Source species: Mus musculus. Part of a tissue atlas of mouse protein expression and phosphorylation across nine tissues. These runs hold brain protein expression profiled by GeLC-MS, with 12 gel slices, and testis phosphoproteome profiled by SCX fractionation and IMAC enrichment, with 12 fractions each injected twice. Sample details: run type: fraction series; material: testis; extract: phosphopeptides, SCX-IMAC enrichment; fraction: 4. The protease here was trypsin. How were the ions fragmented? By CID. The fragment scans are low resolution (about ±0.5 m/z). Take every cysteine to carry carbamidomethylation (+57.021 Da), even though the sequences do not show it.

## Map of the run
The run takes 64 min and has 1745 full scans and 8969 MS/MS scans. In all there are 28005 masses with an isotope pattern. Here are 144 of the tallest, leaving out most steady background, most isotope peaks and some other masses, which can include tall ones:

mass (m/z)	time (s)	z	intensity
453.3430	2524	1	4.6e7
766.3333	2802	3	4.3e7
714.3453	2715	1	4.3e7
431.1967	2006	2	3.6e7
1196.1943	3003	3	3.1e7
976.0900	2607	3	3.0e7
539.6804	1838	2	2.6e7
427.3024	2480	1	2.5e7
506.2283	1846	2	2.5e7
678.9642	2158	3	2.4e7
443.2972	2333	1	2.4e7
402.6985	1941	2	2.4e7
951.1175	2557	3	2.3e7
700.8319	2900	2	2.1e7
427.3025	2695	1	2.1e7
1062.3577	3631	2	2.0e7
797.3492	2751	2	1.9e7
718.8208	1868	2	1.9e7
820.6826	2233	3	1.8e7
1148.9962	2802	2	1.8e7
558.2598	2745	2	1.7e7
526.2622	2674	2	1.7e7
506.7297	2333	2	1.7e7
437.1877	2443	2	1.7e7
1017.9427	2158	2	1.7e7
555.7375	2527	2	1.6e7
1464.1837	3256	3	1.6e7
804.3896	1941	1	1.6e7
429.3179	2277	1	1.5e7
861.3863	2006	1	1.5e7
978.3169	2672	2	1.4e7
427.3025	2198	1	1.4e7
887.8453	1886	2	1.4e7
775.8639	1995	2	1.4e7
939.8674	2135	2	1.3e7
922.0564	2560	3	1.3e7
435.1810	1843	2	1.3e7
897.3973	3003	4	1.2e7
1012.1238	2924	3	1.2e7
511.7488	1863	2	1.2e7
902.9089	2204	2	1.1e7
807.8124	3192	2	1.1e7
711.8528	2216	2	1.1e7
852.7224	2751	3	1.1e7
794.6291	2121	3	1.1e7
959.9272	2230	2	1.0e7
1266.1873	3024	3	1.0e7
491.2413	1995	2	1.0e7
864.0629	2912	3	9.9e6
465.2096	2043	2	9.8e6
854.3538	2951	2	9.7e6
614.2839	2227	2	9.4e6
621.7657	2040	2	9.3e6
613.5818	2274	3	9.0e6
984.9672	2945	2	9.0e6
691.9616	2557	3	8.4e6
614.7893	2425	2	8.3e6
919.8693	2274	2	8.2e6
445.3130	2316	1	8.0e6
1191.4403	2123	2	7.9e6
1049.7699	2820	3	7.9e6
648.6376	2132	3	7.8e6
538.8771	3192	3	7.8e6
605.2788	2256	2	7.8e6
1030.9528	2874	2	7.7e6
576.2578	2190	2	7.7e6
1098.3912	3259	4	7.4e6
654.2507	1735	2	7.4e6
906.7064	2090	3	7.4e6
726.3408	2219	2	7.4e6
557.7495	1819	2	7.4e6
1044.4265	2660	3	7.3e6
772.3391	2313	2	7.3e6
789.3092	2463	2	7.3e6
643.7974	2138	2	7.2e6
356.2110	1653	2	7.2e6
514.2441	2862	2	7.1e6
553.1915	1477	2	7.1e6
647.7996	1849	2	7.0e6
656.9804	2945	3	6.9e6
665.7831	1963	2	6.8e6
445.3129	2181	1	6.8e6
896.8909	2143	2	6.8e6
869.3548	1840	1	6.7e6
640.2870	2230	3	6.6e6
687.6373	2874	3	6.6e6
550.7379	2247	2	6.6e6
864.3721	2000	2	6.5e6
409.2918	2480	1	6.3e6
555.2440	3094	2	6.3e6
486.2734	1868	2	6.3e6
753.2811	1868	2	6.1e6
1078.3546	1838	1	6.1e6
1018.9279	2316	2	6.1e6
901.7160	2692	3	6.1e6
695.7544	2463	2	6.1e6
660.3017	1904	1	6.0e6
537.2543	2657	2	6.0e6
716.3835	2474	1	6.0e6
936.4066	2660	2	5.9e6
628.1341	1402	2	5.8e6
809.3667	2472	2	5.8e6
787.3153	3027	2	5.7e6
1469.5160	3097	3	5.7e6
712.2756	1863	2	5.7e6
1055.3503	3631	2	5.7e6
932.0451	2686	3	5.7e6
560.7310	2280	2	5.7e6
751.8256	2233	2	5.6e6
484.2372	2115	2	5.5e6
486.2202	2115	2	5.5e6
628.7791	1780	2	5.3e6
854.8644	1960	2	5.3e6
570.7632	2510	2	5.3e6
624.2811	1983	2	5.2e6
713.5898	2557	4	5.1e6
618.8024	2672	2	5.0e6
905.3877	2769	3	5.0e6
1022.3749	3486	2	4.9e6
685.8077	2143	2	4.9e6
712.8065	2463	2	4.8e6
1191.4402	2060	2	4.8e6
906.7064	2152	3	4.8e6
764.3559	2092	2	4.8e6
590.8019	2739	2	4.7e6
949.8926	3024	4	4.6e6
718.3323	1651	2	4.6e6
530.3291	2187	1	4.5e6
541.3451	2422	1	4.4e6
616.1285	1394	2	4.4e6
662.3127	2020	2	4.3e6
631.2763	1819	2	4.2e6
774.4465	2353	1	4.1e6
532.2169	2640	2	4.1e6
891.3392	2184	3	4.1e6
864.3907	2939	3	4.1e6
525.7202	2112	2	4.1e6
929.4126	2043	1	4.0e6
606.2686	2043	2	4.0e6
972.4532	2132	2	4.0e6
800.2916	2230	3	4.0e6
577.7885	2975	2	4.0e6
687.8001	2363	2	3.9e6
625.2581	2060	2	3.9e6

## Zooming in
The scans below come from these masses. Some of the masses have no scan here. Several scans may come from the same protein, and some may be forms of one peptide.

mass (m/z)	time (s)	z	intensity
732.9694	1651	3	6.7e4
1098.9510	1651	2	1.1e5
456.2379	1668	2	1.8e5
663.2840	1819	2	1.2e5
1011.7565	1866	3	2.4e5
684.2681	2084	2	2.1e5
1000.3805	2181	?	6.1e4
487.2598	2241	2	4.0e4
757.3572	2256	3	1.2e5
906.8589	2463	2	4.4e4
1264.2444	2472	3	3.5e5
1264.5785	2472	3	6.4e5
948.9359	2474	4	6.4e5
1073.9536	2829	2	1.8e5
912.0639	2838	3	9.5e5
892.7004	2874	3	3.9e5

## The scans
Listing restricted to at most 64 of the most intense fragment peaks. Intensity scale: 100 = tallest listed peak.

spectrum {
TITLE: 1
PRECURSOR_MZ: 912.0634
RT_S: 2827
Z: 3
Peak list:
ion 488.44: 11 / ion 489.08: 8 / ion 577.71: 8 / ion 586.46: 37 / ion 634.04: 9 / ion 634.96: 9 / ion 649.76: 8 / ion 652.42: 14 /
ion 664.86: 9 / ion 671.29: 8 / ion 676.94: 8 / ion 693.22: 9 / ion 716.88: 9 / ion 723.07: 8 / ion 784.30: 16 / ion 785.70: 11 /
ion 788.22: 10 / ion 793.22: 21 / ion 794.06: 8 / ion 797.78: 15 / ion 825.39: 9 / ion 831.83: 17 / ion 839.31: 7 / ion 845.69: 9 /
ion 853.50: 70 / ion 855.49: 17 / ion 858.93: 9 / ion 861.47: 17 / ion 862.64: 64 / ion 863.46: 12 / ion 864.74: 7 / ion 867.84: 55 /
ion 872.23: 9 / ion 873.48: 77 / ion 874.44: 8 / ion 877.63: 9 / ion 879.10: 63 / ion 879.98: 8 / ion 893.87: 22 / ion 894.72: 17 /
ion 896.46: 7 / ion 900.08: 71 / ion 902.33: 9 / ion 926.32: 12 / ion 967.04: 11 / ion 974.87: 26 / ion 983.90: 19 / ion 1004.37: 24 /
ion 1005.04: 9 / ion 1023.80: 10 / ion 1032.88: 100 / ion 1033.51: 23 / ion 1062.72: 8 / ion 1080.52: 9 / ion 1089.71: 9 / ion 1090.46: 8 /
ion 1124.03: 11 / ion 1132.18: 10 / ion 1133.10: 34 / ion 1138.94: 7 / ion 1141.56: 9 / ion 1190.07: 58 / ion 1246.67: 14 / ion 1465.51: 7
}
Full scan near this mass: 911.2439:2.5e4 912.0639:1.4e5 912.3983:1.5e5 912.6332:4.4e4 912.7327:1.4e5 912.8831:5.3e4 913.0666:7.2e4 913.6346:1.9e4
Call: ELLNSLGGESS[+79.9663]GGTT[+79.9663]PVGSFHTEAAR
Estimated confidence: 0.45
Alternative assignments: ELLNSLGGES[+79.9663]SGGTT[+79.9663]PVGSFHTEAAR (0.10); ELLNSLGGESSGGTT[+79.9663]PVGS[+79.9663]FHTEAAR (0.10); ELLNSLGGESSGGT[+79.9663]T[+79.9663]PVGSFHTEAAR (0.10)
Ions assigned (top candidate): 1032.88: y20^2, 900.08: b18-H2O^2, 862.64: y17-H3PO4^2, 879.10: precursor-H3PO4^3, 1190.07: y23^2, 867.84: y16^2, 586.46: y11^2, 1133.10: y22^2, 1004.37: y19^2, 983.90: y20-H3PO4^2, 784.30: b8 or y15^2, 652.42: b6-H2O, 1246.67: y24^2, 967.04: y18-H2O^2, 488.44: y9^2, 1089.71: y21^2, 676.94: y12^2, 896.46: b9-NH3, 1465.51: b15-H3PO4

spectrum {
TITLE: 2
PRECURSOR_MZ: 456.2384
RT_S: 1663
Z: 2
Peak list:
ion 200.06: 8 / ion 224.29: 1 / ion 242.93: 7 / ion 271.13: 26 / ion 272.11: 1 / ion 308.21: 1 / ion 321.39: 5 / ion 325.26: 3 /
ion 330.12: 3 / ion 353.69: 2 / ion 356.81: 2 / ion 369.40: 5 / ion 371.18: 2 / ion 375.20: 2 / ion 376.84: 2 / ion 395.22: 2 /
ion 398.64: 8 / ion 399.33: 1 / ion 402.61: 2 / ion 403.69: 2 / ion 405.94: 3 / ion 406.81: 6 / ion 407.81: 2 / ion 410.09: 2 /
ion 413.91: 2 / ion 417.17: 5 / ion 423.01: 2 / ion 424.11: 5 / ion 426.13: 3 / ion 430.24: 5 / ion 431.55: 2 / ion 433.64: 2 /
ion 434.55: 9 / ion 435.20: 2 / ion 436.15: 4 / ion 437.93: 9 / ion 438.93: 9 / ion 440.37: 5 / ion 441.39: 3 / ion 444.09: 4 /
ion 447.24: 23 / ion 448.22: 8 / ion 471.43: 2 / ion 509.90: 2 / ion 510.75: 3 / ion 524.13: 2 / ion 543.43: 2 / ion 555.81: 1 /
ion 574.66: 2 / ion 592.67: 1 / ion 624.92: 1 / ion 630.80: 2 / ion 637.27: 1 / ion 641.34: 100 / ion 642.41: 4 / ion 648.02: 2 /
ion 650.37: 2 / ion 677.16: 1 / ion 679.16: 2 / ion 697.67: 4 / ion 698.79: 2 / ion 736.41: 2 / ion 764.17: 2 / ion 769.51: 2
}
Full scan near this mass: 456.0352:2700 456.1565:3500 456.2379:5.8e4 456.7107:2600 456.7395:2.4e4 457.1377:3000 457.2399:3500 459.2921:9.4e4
Call: KAAS[+79.9663]VISR
Estimated confidence: 0.40
Ions assigned: 641.34: y5, 271.13: b3, 447.24: precursor-H2O^2, 437.93: b4, 200.06: b2, 642.41: y5 isotope, 543.43: y5-H3PO4, 650.37: b6, 375.20: y3

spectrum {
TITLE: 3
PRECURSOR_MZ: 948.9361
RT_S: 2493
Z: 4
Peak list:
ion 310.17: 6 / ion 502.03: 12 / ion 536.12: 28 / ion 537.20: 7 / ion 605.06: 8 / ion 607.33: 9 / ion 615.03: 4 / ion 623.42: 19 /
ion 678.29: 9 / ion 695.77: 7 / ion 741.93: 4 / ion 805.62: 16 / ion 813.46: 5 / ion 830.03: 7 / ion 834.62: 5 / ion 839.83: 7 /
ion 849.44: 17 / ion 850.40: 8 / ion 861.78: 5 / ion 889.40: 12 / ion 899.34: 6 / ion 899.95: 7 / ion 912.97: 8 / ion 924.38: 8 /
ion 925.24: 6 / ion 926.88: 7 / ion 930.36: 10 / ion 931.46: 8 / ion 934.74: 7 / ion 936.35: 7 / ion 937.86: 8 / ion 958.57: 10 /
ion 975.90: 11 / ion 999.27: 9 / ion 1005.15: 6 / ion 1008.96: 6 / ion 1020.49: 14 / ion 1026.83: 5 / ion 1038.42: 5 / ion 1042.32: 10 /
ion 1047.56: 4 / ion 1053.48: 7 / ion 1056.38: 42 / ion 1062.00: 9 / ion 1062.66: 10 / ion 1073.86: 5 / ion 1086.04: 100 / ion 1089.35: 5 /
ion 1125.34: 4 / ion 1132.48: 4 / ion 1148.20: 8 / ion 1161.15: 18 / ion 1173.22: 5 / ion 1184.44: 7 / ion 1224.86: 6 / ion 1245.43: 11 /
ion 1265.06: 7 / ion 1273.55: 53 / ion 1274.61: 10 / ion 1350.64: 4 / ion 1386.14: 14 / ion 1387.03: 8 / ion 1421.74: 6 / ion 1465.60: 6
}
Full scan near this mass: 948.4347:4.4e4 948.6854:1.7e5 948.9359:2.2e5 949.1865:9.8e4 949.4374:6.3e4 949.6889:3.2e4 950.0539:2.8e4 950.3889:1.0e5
Call: ASGDPGAGGAS[+79.9663]PRAS[+79.9663]PLPPPPPPPGAEPAGPGSTAAPEYK isolated at M+2
Estimated confidence: 0.50
Alternative assignments: AS[+79.9663]GDPGAGGASPRAS[+79.9663]PLPPPPPPPGAEPAGPGSTAAPEYK isolated at M+2 (0.20); AS[+79.9663]GDPGAGGAS[+79.9663]PRASPLPPPPPPPGAEPAGPGSTAAPEYK isolated at M+2 (0.20)
Ions assigned (top candidate): 1273.55: b27^2, 536.12: y4, 623.42: y13^2, 1161.15: b13, 805.62: b17^2, 1020.49: y10, 1386.14: b30^2, 1245.43: y13, 607.33: y5, 999.27: b21^2 or b22-H3PO4^2, 678.29: y6, 1148.20: y24^2, 537.20: y4 isotope, 1005.15: b12, 310.17: y2, 1224.86: b27-H3PO4^2, 1047.56: b23-H3PO4^2

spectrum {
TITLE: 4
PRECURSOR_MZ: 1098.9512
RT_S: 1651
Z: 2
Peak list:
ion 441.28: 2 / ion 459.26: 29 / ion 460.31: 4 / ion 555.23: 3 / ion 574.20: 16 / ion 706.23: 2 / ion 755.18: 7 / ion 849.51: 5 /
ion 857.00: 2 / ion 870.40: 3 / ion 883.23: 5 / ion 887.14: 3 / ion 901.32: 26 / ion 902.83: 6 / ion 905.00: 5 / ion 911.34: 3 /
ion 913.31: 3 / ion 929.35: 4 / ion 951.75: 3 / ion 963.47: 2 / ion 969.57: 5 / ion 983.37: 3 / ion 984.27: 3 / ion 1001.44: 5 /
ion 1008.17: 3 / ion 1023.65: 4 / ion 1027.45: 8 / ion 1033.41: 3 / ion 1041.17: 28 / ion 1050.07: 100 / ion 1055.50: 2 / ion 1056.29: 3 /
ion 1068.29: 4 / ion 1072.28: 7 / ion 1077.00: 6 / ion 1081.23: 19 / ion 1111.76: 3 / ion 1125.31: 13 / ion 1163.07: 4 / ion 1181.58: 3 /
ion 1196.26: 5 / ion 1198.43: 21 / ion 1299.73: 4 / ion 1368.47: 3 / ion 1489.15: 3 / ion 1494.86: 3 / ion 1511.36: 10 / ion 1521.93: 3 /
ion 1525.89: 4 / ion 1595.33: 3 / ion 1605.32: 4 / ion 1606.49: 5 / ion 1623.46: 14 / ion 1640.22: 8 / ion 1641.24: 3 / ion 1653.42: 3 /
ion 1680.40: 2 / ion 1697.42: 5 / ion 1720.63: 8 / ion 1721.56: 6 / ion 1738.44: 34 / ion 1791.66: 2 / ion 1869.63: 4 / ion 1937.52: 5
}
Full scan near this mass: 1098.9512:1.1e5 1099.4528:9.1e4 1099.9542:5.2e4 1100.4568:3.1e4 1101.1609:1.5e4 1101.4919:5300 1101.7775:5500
Call: LQEEGENSNAGS[+79.9663]PTEDPSQK
Estimated confidence: 0.95
Ions assigned: 1050.07: precursor-H3PO4^2, 1738.44: b16, 459.26: y4, 901.32: y8, 1198.43: b12-H3PO4, 574.20: y5, 1623.46: b15, 1125.31: y10, 1511.36: y14, 1640.22: y15 or b16-H3PO4, 1720.63: b16-H2O, 1027.45: y10-H3PO4, 1072.28: b10, 1606.49: b15-NH3, 1697.42: y16, 1937.52: y18-H2O, 883.23: y8-H2O, 1001.44: b9, 1196.26: y11, 1605.32: b15-H2O, 1068.29: y9, 460.31: y4 isotope, 929.35: y18-H3PO4^2, 984.27: b9-NH3, 887.14: b8, 983.37: b9-H2O, 1680.40: y16-NH3

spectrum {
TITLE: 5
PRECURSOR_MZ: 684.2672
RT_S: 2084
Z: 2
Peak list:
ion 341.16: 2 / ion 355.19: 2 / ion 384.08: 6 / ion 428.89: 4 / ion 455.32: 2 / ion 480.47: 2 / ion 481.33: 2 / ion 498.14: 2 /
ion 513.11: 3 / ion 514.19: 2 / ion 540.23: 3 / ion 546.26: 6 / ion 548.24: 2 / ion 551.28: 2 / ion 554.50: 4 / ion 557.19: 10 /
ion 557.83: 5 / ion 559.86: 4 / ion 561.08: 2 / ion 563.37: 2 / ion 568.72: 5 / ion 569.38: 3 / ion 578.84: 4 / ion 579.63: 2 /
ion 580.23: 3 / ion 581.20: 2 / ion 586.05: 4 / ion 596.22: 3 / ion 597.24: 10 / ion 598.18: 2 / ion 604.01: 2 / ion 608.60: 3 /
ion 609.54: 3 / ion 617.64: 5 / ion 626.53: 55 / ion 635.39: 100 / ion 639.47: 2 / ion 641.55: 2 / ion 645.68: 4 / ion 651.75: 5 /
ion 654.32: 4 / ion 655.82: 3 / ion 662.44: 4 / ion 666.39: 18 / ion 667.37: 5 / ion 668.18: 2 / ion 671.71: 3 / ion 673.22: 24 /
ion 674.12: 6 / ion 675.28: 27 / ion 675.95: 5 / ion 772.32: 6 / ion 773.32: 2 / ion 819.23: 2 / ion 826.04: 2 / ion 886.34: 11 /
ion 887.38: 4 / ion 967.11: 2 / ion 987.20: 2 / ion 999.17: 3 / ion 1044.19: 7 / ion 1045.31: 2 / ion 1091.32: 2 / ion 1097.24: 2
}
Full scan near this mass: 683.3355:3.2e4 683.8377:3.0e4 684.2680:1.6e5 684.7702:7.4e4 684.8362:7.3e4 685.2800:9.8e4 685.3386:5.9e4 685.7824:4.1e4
Call: VGS[+79.9663]GTNVCELHD
Estimated confidence: 0.95
Ions assigned: 635.39: precursor-H3PO4^2, 675.28: precursor-H2O^2, 673.22: y5, 886.34: y7 or b9-H3PO4, 597.24: b7-H3PO4, 557.19: y10-H3PO4^2, 772.32: y6, 674.12: y5 isotope, 568.72: b11-H3PO4^2, 513.11: y4, 596.22: b6, 598.18: b7-H3PO4 isotope, 773.32: y6 isotope, 498.14: b6-H3PO4

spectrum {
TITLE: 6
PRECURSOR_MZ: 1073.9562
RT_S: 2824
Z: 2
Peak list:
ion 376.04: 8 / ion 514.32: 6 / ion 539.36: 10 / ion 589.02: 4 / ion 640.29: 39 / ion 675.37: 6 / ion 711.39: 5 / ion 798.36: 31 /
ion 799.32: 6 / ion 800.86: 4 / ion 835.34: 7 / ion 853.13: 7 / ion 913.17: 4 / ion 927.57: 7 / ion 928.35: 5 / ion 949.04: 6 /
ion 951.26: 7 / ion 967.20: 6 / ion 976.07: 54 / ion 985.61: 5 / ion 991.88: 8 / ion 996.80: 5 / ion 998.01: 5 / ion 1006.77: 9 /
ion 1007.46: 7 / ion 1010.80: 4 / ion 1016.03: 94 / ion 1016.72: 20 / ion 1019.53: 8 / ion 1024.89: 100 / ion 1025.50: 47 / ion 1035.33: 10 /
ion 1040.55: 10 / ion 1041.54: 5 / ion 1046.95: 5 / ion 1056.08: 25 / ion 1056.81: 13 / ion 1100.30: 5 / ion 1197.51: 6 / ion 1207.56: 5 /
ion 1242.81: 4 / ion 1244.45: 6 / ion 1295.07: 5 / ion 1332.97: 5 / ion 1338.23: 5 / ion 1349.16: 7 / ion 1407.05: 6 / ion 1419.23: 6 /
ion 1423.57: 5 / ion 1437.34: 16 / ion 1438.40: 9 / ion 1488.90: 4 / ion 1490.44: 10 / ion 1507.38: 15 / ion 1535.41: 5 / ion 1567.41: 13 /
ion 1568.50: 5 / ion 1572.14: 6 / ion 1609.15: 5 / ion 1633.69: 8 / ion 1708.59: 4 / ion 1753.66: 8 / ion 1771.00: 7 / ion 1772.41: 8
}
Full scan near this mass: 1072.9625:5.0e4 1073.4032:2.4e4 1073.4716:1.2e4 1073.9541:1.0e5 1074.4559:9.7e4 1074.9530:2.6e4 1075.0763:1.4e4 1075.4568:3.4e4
Call: YSESLLCSS[+79.9663]LESATYSNR
Estimated confidence: 0.80
Alternative assignments: YSESLLCS[+79.9663]SLESATYSNR (0.15)
Ions assigned (top candidate): 1024.89: precursor-H3PO4^2, 640.29: y5, 798.36: y7, 1507.38: b13, 1567.41: y13, 539.36: y4, 1040.55: y9, 1753.66: b15-H2O, 376.04: y3, 927.57: y8, 675.37: b6-H2O, 799.32: y7 isotope, 949.04: y16^2, 1568.50: y13 isotope, 1207.56: y10, 1041.54: y9 isotope, 711.39: y6

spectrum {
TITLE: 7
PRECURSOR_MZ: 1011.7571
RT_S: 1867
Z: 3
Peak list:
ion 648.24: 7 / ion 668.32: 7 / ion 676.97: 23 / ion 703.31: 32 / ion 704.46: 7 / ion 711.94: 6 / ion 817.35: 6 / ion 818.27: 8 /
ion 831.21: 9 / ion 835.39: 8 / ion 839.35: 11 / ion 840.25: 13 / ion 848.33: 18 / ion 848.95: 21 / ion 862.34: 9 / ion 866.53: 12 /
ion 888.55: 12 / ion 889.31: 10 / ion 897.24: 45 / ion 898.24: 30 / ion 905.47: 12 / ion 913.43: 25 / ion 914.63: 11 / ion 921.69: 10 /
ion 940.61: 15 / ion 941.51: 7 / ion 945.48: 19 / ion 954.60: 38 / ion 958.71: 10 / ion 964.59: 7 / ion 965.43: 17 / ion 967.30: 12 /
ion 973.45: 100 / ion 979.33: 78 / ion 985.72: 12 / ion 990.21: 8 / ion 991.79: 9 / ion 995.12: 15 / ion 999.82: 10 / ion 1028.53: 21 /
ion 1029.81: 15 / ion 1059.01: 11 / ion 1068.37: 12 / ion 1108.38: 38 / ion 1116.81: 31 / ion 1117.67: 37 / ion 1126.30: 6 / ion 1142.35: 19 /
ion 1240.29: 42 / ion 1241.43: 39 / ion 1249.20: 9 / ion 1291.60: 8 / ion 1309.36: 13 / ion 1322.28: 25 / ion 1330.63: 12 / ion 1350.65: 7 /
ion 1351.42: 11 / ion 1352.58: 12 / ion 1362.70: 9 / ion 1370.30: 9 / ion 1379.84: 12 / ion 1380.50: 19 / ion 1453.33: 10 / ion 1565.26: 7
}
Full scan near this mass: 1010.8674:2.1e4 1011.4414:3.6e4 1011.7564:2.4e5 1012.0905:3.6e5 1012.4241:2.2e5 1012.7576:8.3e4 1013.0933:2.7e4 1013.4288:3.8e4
Call: [+42.0106]-MEEGGRDKT[+79.9663]PVQSQQPSATT[+79.9663]PSGADEK
Estimated confidence: 0.65
Alternative assignments: [+42.0106]-MEEGGRDKT[+79.9663]PVQSQQPS[+79.9663]ATTPSGADEK (0.10); [+42.0106]-MEEGGRDKT[+79.9663]PVQSQQPSAT[+79.9663]TPSGADEK (0.10)
Ions assigned (top candidate): 979.33: precursor-H3PO4^3, 897.24: b15^2, 1240.29: y12, 1241.43: y12 isotope, 954.60: y18^2, 703.31: y7, 1116.81: b20-H3PO4^2, 1322.28: b24^2 or b11, 676.97: b12-H3PO4^2, 1142.35: y12-H3PO4, 848.33: b15-H3PO4^2, 940.61: b17-H3PO4^2, 1379.84: b25^2, 967.30: y9-H2O, 1352.58: b12-H3PO4, 1330.63: b25-H3PO4^2, 835.39: y24-H3PO4^3, 704.46: y7 isotope, 817.35: b7

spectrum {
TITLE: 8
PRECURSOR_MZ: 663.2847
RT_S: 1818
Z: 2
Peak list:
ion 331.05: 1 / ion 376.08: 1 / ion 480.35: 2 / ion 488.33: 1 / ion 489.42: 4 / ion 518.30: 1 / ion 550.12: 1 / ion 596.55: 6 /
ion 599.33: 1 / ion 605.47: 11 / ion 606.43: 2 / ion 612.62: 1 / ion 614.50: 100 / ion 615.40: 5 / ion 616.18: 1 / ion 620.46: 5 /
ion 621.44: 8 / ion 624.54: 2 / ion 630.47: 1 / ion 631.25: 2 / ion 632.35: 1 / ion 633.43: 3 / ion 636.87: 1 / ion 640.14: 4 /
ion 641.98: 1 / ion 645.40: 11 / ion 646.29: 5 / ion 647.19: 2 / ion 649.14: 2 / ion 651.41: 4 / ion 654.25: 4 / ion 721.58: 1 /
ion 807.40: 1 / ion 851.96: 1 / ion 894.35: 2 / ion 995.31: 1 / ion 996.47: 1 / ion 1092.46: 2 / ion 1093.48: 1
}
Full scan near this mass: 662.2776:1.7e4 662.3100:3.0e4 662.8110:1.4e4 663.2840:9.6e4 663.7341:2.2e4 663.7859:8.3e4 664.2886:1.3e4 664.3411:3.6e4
Call: YS[+79.9663]TSSSSGLTAGK
Estimated confidence: 0.95
Ions assigned: 614.50: precursor-H3PO4^2, 489.42: y5, 633.43: y7, 894.35: y10

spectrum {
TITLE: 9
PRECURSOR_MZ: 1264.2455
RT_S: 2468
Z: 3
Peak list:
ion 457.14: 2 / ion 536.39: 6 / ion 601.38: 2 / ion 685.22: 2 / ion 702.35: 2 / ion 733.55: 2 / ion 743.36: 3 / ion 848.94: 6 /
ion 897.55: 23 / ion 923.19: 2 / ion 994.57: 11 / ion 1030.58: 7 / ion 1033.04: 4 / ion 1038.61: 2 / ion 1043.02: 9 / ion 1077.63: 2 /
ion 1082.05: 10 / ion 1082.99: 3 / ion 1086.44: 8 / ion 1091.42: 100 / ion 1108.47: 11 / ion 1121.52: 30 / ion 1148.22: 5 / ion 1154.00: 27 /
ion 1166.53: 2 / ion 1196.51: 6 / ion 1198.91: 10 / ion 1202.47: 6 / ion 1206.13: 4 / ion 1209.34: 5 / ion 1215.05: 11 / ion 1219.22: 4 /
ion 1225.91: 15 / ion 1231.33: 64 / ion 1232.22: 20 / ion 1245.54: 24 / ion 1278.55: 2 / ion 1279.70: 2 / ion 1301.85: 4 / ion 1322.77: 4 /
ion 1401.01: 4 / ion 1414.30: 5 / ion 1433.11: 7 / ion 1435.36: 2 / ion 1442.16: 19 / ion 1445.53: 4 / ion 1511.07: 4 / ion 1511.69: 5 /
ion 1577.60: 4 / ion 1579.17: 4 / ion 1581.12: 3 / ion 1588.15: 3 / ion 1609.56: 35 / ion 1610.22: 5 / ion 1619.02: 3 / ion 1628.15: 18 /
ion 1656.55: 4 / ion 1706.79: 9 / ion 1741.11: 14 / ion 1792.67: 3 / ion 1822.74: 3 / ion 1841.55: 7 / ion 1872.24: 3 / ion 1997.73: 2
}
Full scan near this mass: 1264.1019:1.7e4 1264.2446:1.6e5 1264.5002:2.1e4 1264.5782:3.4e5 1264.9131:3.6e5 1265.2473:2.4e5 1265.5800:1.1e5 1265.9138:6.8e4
Call: ASGDPGAGGAS[+79.9663]PRAS[+79.9663]PLPPPPPPPGAEPAGPGSTAAPEYK
Estimated confidence: 0.40
Alternative assignments: AS[+79.9663]GDPGAGGASPRAS[+79.9663]PLPPPPPPPGAEPAGPGSTAAPEYK (0.35); AS[+79.9663]GDPGAGGAS[+79.9663]PRASPLPPPPPPPGAEPAGPGSTAAPEYK (0.15)
Ions assigned (top candidate): 1091.42: y23^2, 1609.56: b17, 1245.54: y13, 897.55: y19^2, 1442.16: y29^2, 1628.15: b36^2 or b37-H3PO4^2, 1741.11: b38^2, 994.57: y21^2, 1043.02: y22^2, 1706.79: b18, 1433.11: y29-H2O^2, 536.39: y4, 848.94: y18^2, 1196.51: y25^2, 1511.69: b17-H3PO4, 1414.30: b32-H3PO4^2, 1445.53: y15, 1579.17: b36-H3PO4^2, 1822.74: b39^2, 457.14: a6, 1997.73: b21

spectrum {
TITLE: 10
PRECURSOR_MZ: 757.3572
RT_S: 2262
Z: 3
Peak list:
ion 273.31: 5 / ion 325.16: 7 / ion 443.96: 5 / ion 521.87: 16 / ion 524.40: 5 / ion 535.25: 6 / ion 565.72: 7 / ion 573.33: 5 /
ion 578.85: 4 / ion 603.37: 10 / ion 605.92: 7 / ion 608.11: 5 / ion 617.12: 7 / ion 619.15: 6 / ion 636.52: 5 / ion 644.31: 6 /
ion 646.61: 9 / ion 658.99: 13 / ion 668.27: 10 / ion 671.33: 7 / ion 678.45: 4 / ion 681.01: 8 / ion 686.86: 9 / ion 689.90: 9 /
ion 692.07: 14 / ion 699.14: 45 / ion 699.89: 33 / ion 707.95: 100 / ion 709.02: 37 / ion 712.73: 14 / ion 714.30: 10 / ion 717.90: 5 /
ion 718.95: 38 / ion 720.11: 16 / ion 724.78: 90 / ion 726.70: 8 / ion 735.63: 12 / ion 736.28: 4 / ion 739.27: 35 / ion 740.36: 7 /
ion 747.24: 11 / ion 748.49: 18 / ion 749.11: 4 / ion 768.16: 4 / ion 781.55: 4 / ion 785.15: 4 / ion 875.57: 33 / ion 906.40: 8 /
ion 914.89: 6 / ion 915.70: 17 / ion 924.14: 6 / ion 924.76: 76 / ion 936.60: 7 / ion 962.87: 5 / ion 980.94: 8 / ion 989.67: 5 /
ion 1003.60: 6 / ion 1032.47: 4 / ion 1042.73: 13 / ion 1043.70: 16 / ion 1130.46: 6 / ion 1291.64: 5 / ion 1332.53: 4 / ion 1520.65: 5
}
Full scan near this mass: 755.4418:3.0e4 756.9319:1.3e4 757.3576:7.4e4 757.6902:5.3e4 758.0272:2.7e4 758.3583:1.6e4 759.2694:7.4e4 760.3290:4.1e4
Call: unknown

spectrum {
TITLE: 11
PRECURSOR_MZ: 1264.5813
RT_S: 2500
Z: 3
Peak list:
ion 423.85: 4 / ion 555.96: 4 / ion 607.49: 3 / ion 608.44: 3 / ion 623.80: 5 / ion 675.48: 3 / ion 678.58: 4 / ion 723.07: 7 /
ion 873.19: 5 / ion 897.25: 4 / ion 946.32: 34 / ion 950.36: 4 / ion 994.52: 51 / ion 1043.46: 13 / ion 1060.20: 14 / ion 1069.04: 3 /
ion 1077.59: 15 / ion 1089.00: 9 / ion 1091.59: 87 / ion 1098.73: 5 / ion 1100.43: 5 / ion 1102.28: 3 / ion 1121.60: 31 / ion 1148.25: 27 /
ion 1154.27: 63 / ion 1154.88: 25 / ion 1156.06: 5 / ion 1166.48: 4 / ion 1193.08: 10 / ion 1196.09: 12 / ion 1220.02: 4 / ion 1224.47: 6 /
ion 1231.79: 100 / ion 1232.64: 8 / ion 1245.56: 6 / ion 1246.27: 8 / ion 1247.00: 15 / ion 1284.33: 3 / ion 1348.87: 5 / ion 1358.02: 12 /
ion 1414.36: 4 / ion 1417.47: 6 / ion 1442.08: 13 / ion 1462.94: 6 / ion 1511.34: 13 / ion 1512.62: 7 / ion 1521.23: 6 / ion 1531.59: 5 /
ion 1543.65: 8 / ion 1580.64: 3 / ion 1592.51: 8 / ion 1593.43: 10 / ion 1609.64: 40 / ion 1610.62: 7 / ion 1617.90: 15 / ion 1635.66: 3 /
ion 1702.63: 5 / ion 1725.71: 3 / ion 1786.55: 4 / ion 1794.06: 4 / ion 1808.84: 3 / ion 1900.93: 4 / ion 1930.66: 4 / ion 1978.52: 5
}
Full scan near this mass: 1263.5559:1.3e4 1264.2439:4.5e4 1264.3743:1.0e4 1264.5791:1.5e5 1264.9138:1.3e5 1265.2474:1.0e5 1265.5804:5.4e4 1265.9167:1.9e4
Call: ASGDPGAGGAS[+79.9663]PRAS[+79.9663]PLPPPPPPPGAEPAGPGSTAAPEYK isolated at M+1
Estimated confidence: 0.50
Alternative assignments: AS[+79.9663]GDPGAGGASPRAS[+79.9663]PLPPPPPPPGAEPAGPGSTAAPEYK isolated at M+1 (0.30); AS[+79.9663]GDPGAGGAS[+79.9663]PRASPLPPPPPPPGAEPAGPGSTAAPEYK isolated at M+1 (0.10)
Ions assigned (top candidate): 1231.79: precursor-H3PO4^3, 1091.59: y23^2, 1154.27: y36^3, 994.52: y21^2, 1609.64: b17, 946.32: y20^2, 1148.25: y24^2, 1077.59: y11, 1060.20: y32^3, 1043.46: y22^2, 1442.08: y29^2, 1358.02: b29^2, 1543.65: b35-H3PO4^2, 1592.51: b17-NH3 or b35^2, 1610.62: b17 isotope, 1224.47: b27-H3PO4^2, 1245.56: y13, 950.36: b21-H3PO4^2, 1900.93: b20, 1794.06: y19, 1414.36: b32-H3PO4^2, 607.49: y5

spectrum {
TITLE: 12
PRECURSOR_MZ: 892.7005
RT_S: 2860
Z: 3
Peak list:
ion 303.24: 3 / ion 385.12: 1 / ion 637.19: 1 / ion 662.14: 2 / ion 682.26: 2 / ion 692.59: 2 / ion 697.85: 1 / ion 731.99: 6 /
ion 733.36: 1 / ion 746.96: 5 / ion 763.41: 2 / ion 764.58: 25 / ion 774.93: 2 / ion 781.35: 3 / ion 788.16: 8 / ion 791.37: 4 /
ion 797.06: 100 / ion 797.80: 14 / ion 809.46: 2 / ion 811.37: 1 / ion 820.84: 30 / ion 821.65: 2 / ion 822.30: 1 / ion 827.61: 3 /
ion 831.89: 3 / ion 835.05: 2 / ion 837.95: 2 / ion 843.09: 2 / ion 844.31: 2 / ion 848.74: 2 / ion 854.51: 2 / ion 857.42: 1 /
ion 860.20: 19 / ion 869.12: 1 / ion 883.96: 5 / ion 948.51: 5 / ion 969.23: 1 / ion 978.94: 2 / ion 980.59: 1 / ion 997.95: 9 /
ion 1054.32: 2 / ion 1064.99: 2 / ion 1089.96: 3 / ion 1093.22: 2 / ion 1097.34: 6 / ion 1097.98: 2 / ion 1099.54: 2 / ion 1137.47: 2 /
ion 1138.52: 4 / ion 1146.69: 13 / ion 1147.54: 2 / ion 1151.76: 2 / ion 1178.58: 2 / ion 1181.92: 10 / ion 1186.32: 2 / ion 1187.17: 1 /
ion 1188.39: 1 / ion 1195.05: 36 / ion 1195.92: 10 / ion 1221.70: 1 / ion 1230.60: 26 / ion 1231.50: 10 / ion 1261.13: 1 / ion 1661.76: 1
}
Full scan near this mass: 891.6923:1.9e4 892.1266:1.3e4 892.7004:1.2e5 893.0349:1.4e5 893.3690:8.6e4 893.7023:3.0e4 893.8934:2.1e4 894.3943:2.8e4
Call: SEAPPSLVSFAVS[+79.9663]S[+79.9663]EGTEHGEDQR
Estimated confidence: 0.30
Alternative assignments: SEAPPSLVSFAVS[+79.9663]SEGT[+79.9663]EHGEDQR (0.15); SEAPPSLVSFAVSS[+79.9663]EGT[+79.9663]EHGEDQR (0.15); SEAPPSLVS[+79.9663]FAVSS[+79.9663]EGTEHGEDQR (0.10)
Ions assigned (top candidate): 797.06: y21^3, 1195.05: y21^2, 820.84: y22^3, 1230.60: y22^2, 764.58: y21-H3PO4^3 or y20^3, 860.20: precursor-H3PO4^3, 1146.69: y20^2, 1181.92: y22-H3PO4^2, 997.95: y17^2, 788.16: y22-H3PO4^3, 1097.34: y20-H3PO4^2, 746.96: y13-H3PO4^2, 948.51: y16^2, 1138.52: b22-H3PO4^2, 781.35: b8, 303.24: y2, 682.26: b7, 1054.32: y18^2, 1178.58: b22-H2O^2, 1137.47: y20-H2O^2

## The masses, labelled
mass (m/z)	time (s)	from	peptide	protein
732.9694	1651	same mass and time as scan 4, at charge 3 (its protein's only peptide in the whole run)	LQEEGENSNAGS[+79.9663]PTEDPSQK	Ar (rests on one peptide)
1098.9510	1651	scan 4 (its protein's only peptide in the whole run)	LQEEGENSNAGS[+79.9663]PTEDPSQK	Ar (rests on one peptide)
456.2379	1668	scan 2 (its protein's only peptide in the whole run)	KAAS[+79.9663]VISR (only a guess)	Rbks, if the peptide is right (rests on one peptide)
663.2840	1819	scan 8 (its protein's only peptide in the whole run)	YS[+79.9663]TSSSSGLTAGK	Immt (rests on one peptide)
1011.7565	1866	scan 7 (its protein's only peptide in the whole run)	[+42.0106]-MEEGGRDKT[+79.9663]PVQSQQPSATT[+79.9663]PSGADEK (site uncertain)	Psmd2 (rests on one peptide)
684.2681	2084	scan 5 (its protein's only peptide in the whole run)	VGS[+79.9663]GTNVCELHD	Iftap (rests on one peptide)
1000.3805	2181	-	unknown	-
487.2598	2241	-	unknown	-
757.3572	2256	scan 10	unknown	-
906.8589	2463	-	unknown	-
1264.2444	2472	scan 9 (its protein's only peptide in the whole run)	ASGDPGAGGAS[+79.9663]PRAS[+79.9663]PLPPPPPPPGAEPAGPGSTAAPEYK (site uncertain)	Rbm15b (rests on one peptide)
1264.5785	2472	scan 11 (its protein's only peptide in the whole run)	ASGDPGAGGAS[+79.9663]PRAS[+79.9663]PLPPPPPPPGAEPAGPGSTAAPEYK isolated at M+1 (site uncertain)	Rbm15b (rests on one peptide)
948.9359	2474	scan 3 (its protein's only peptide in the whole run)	ASGDPGAGGAS[+79.9663]PRAS[+79.9663]PLPPPPPPPGAEPAGPGSTAAPEYK isolated at M+2 (site uncertain)	Rbm15b (rests on one peptide)
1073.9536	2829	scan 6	YSESLLCSS[+79.9663]LESATYSNR (site uncertain)	Tomm34
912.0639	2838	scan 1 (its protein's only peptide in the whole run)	ELLNSLGGESS[+79.9663]GGTT[+79.9663]PVGSFHTEAAR (only a guess)	Arhgef11, if the peptide is right (rests on one peptide)
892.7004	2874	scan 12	SEAPPSLVSFAVS[+79.9663]S[+79.9663]EGTEHGEDQR (only a guess)	Synpo2, if the peptide is right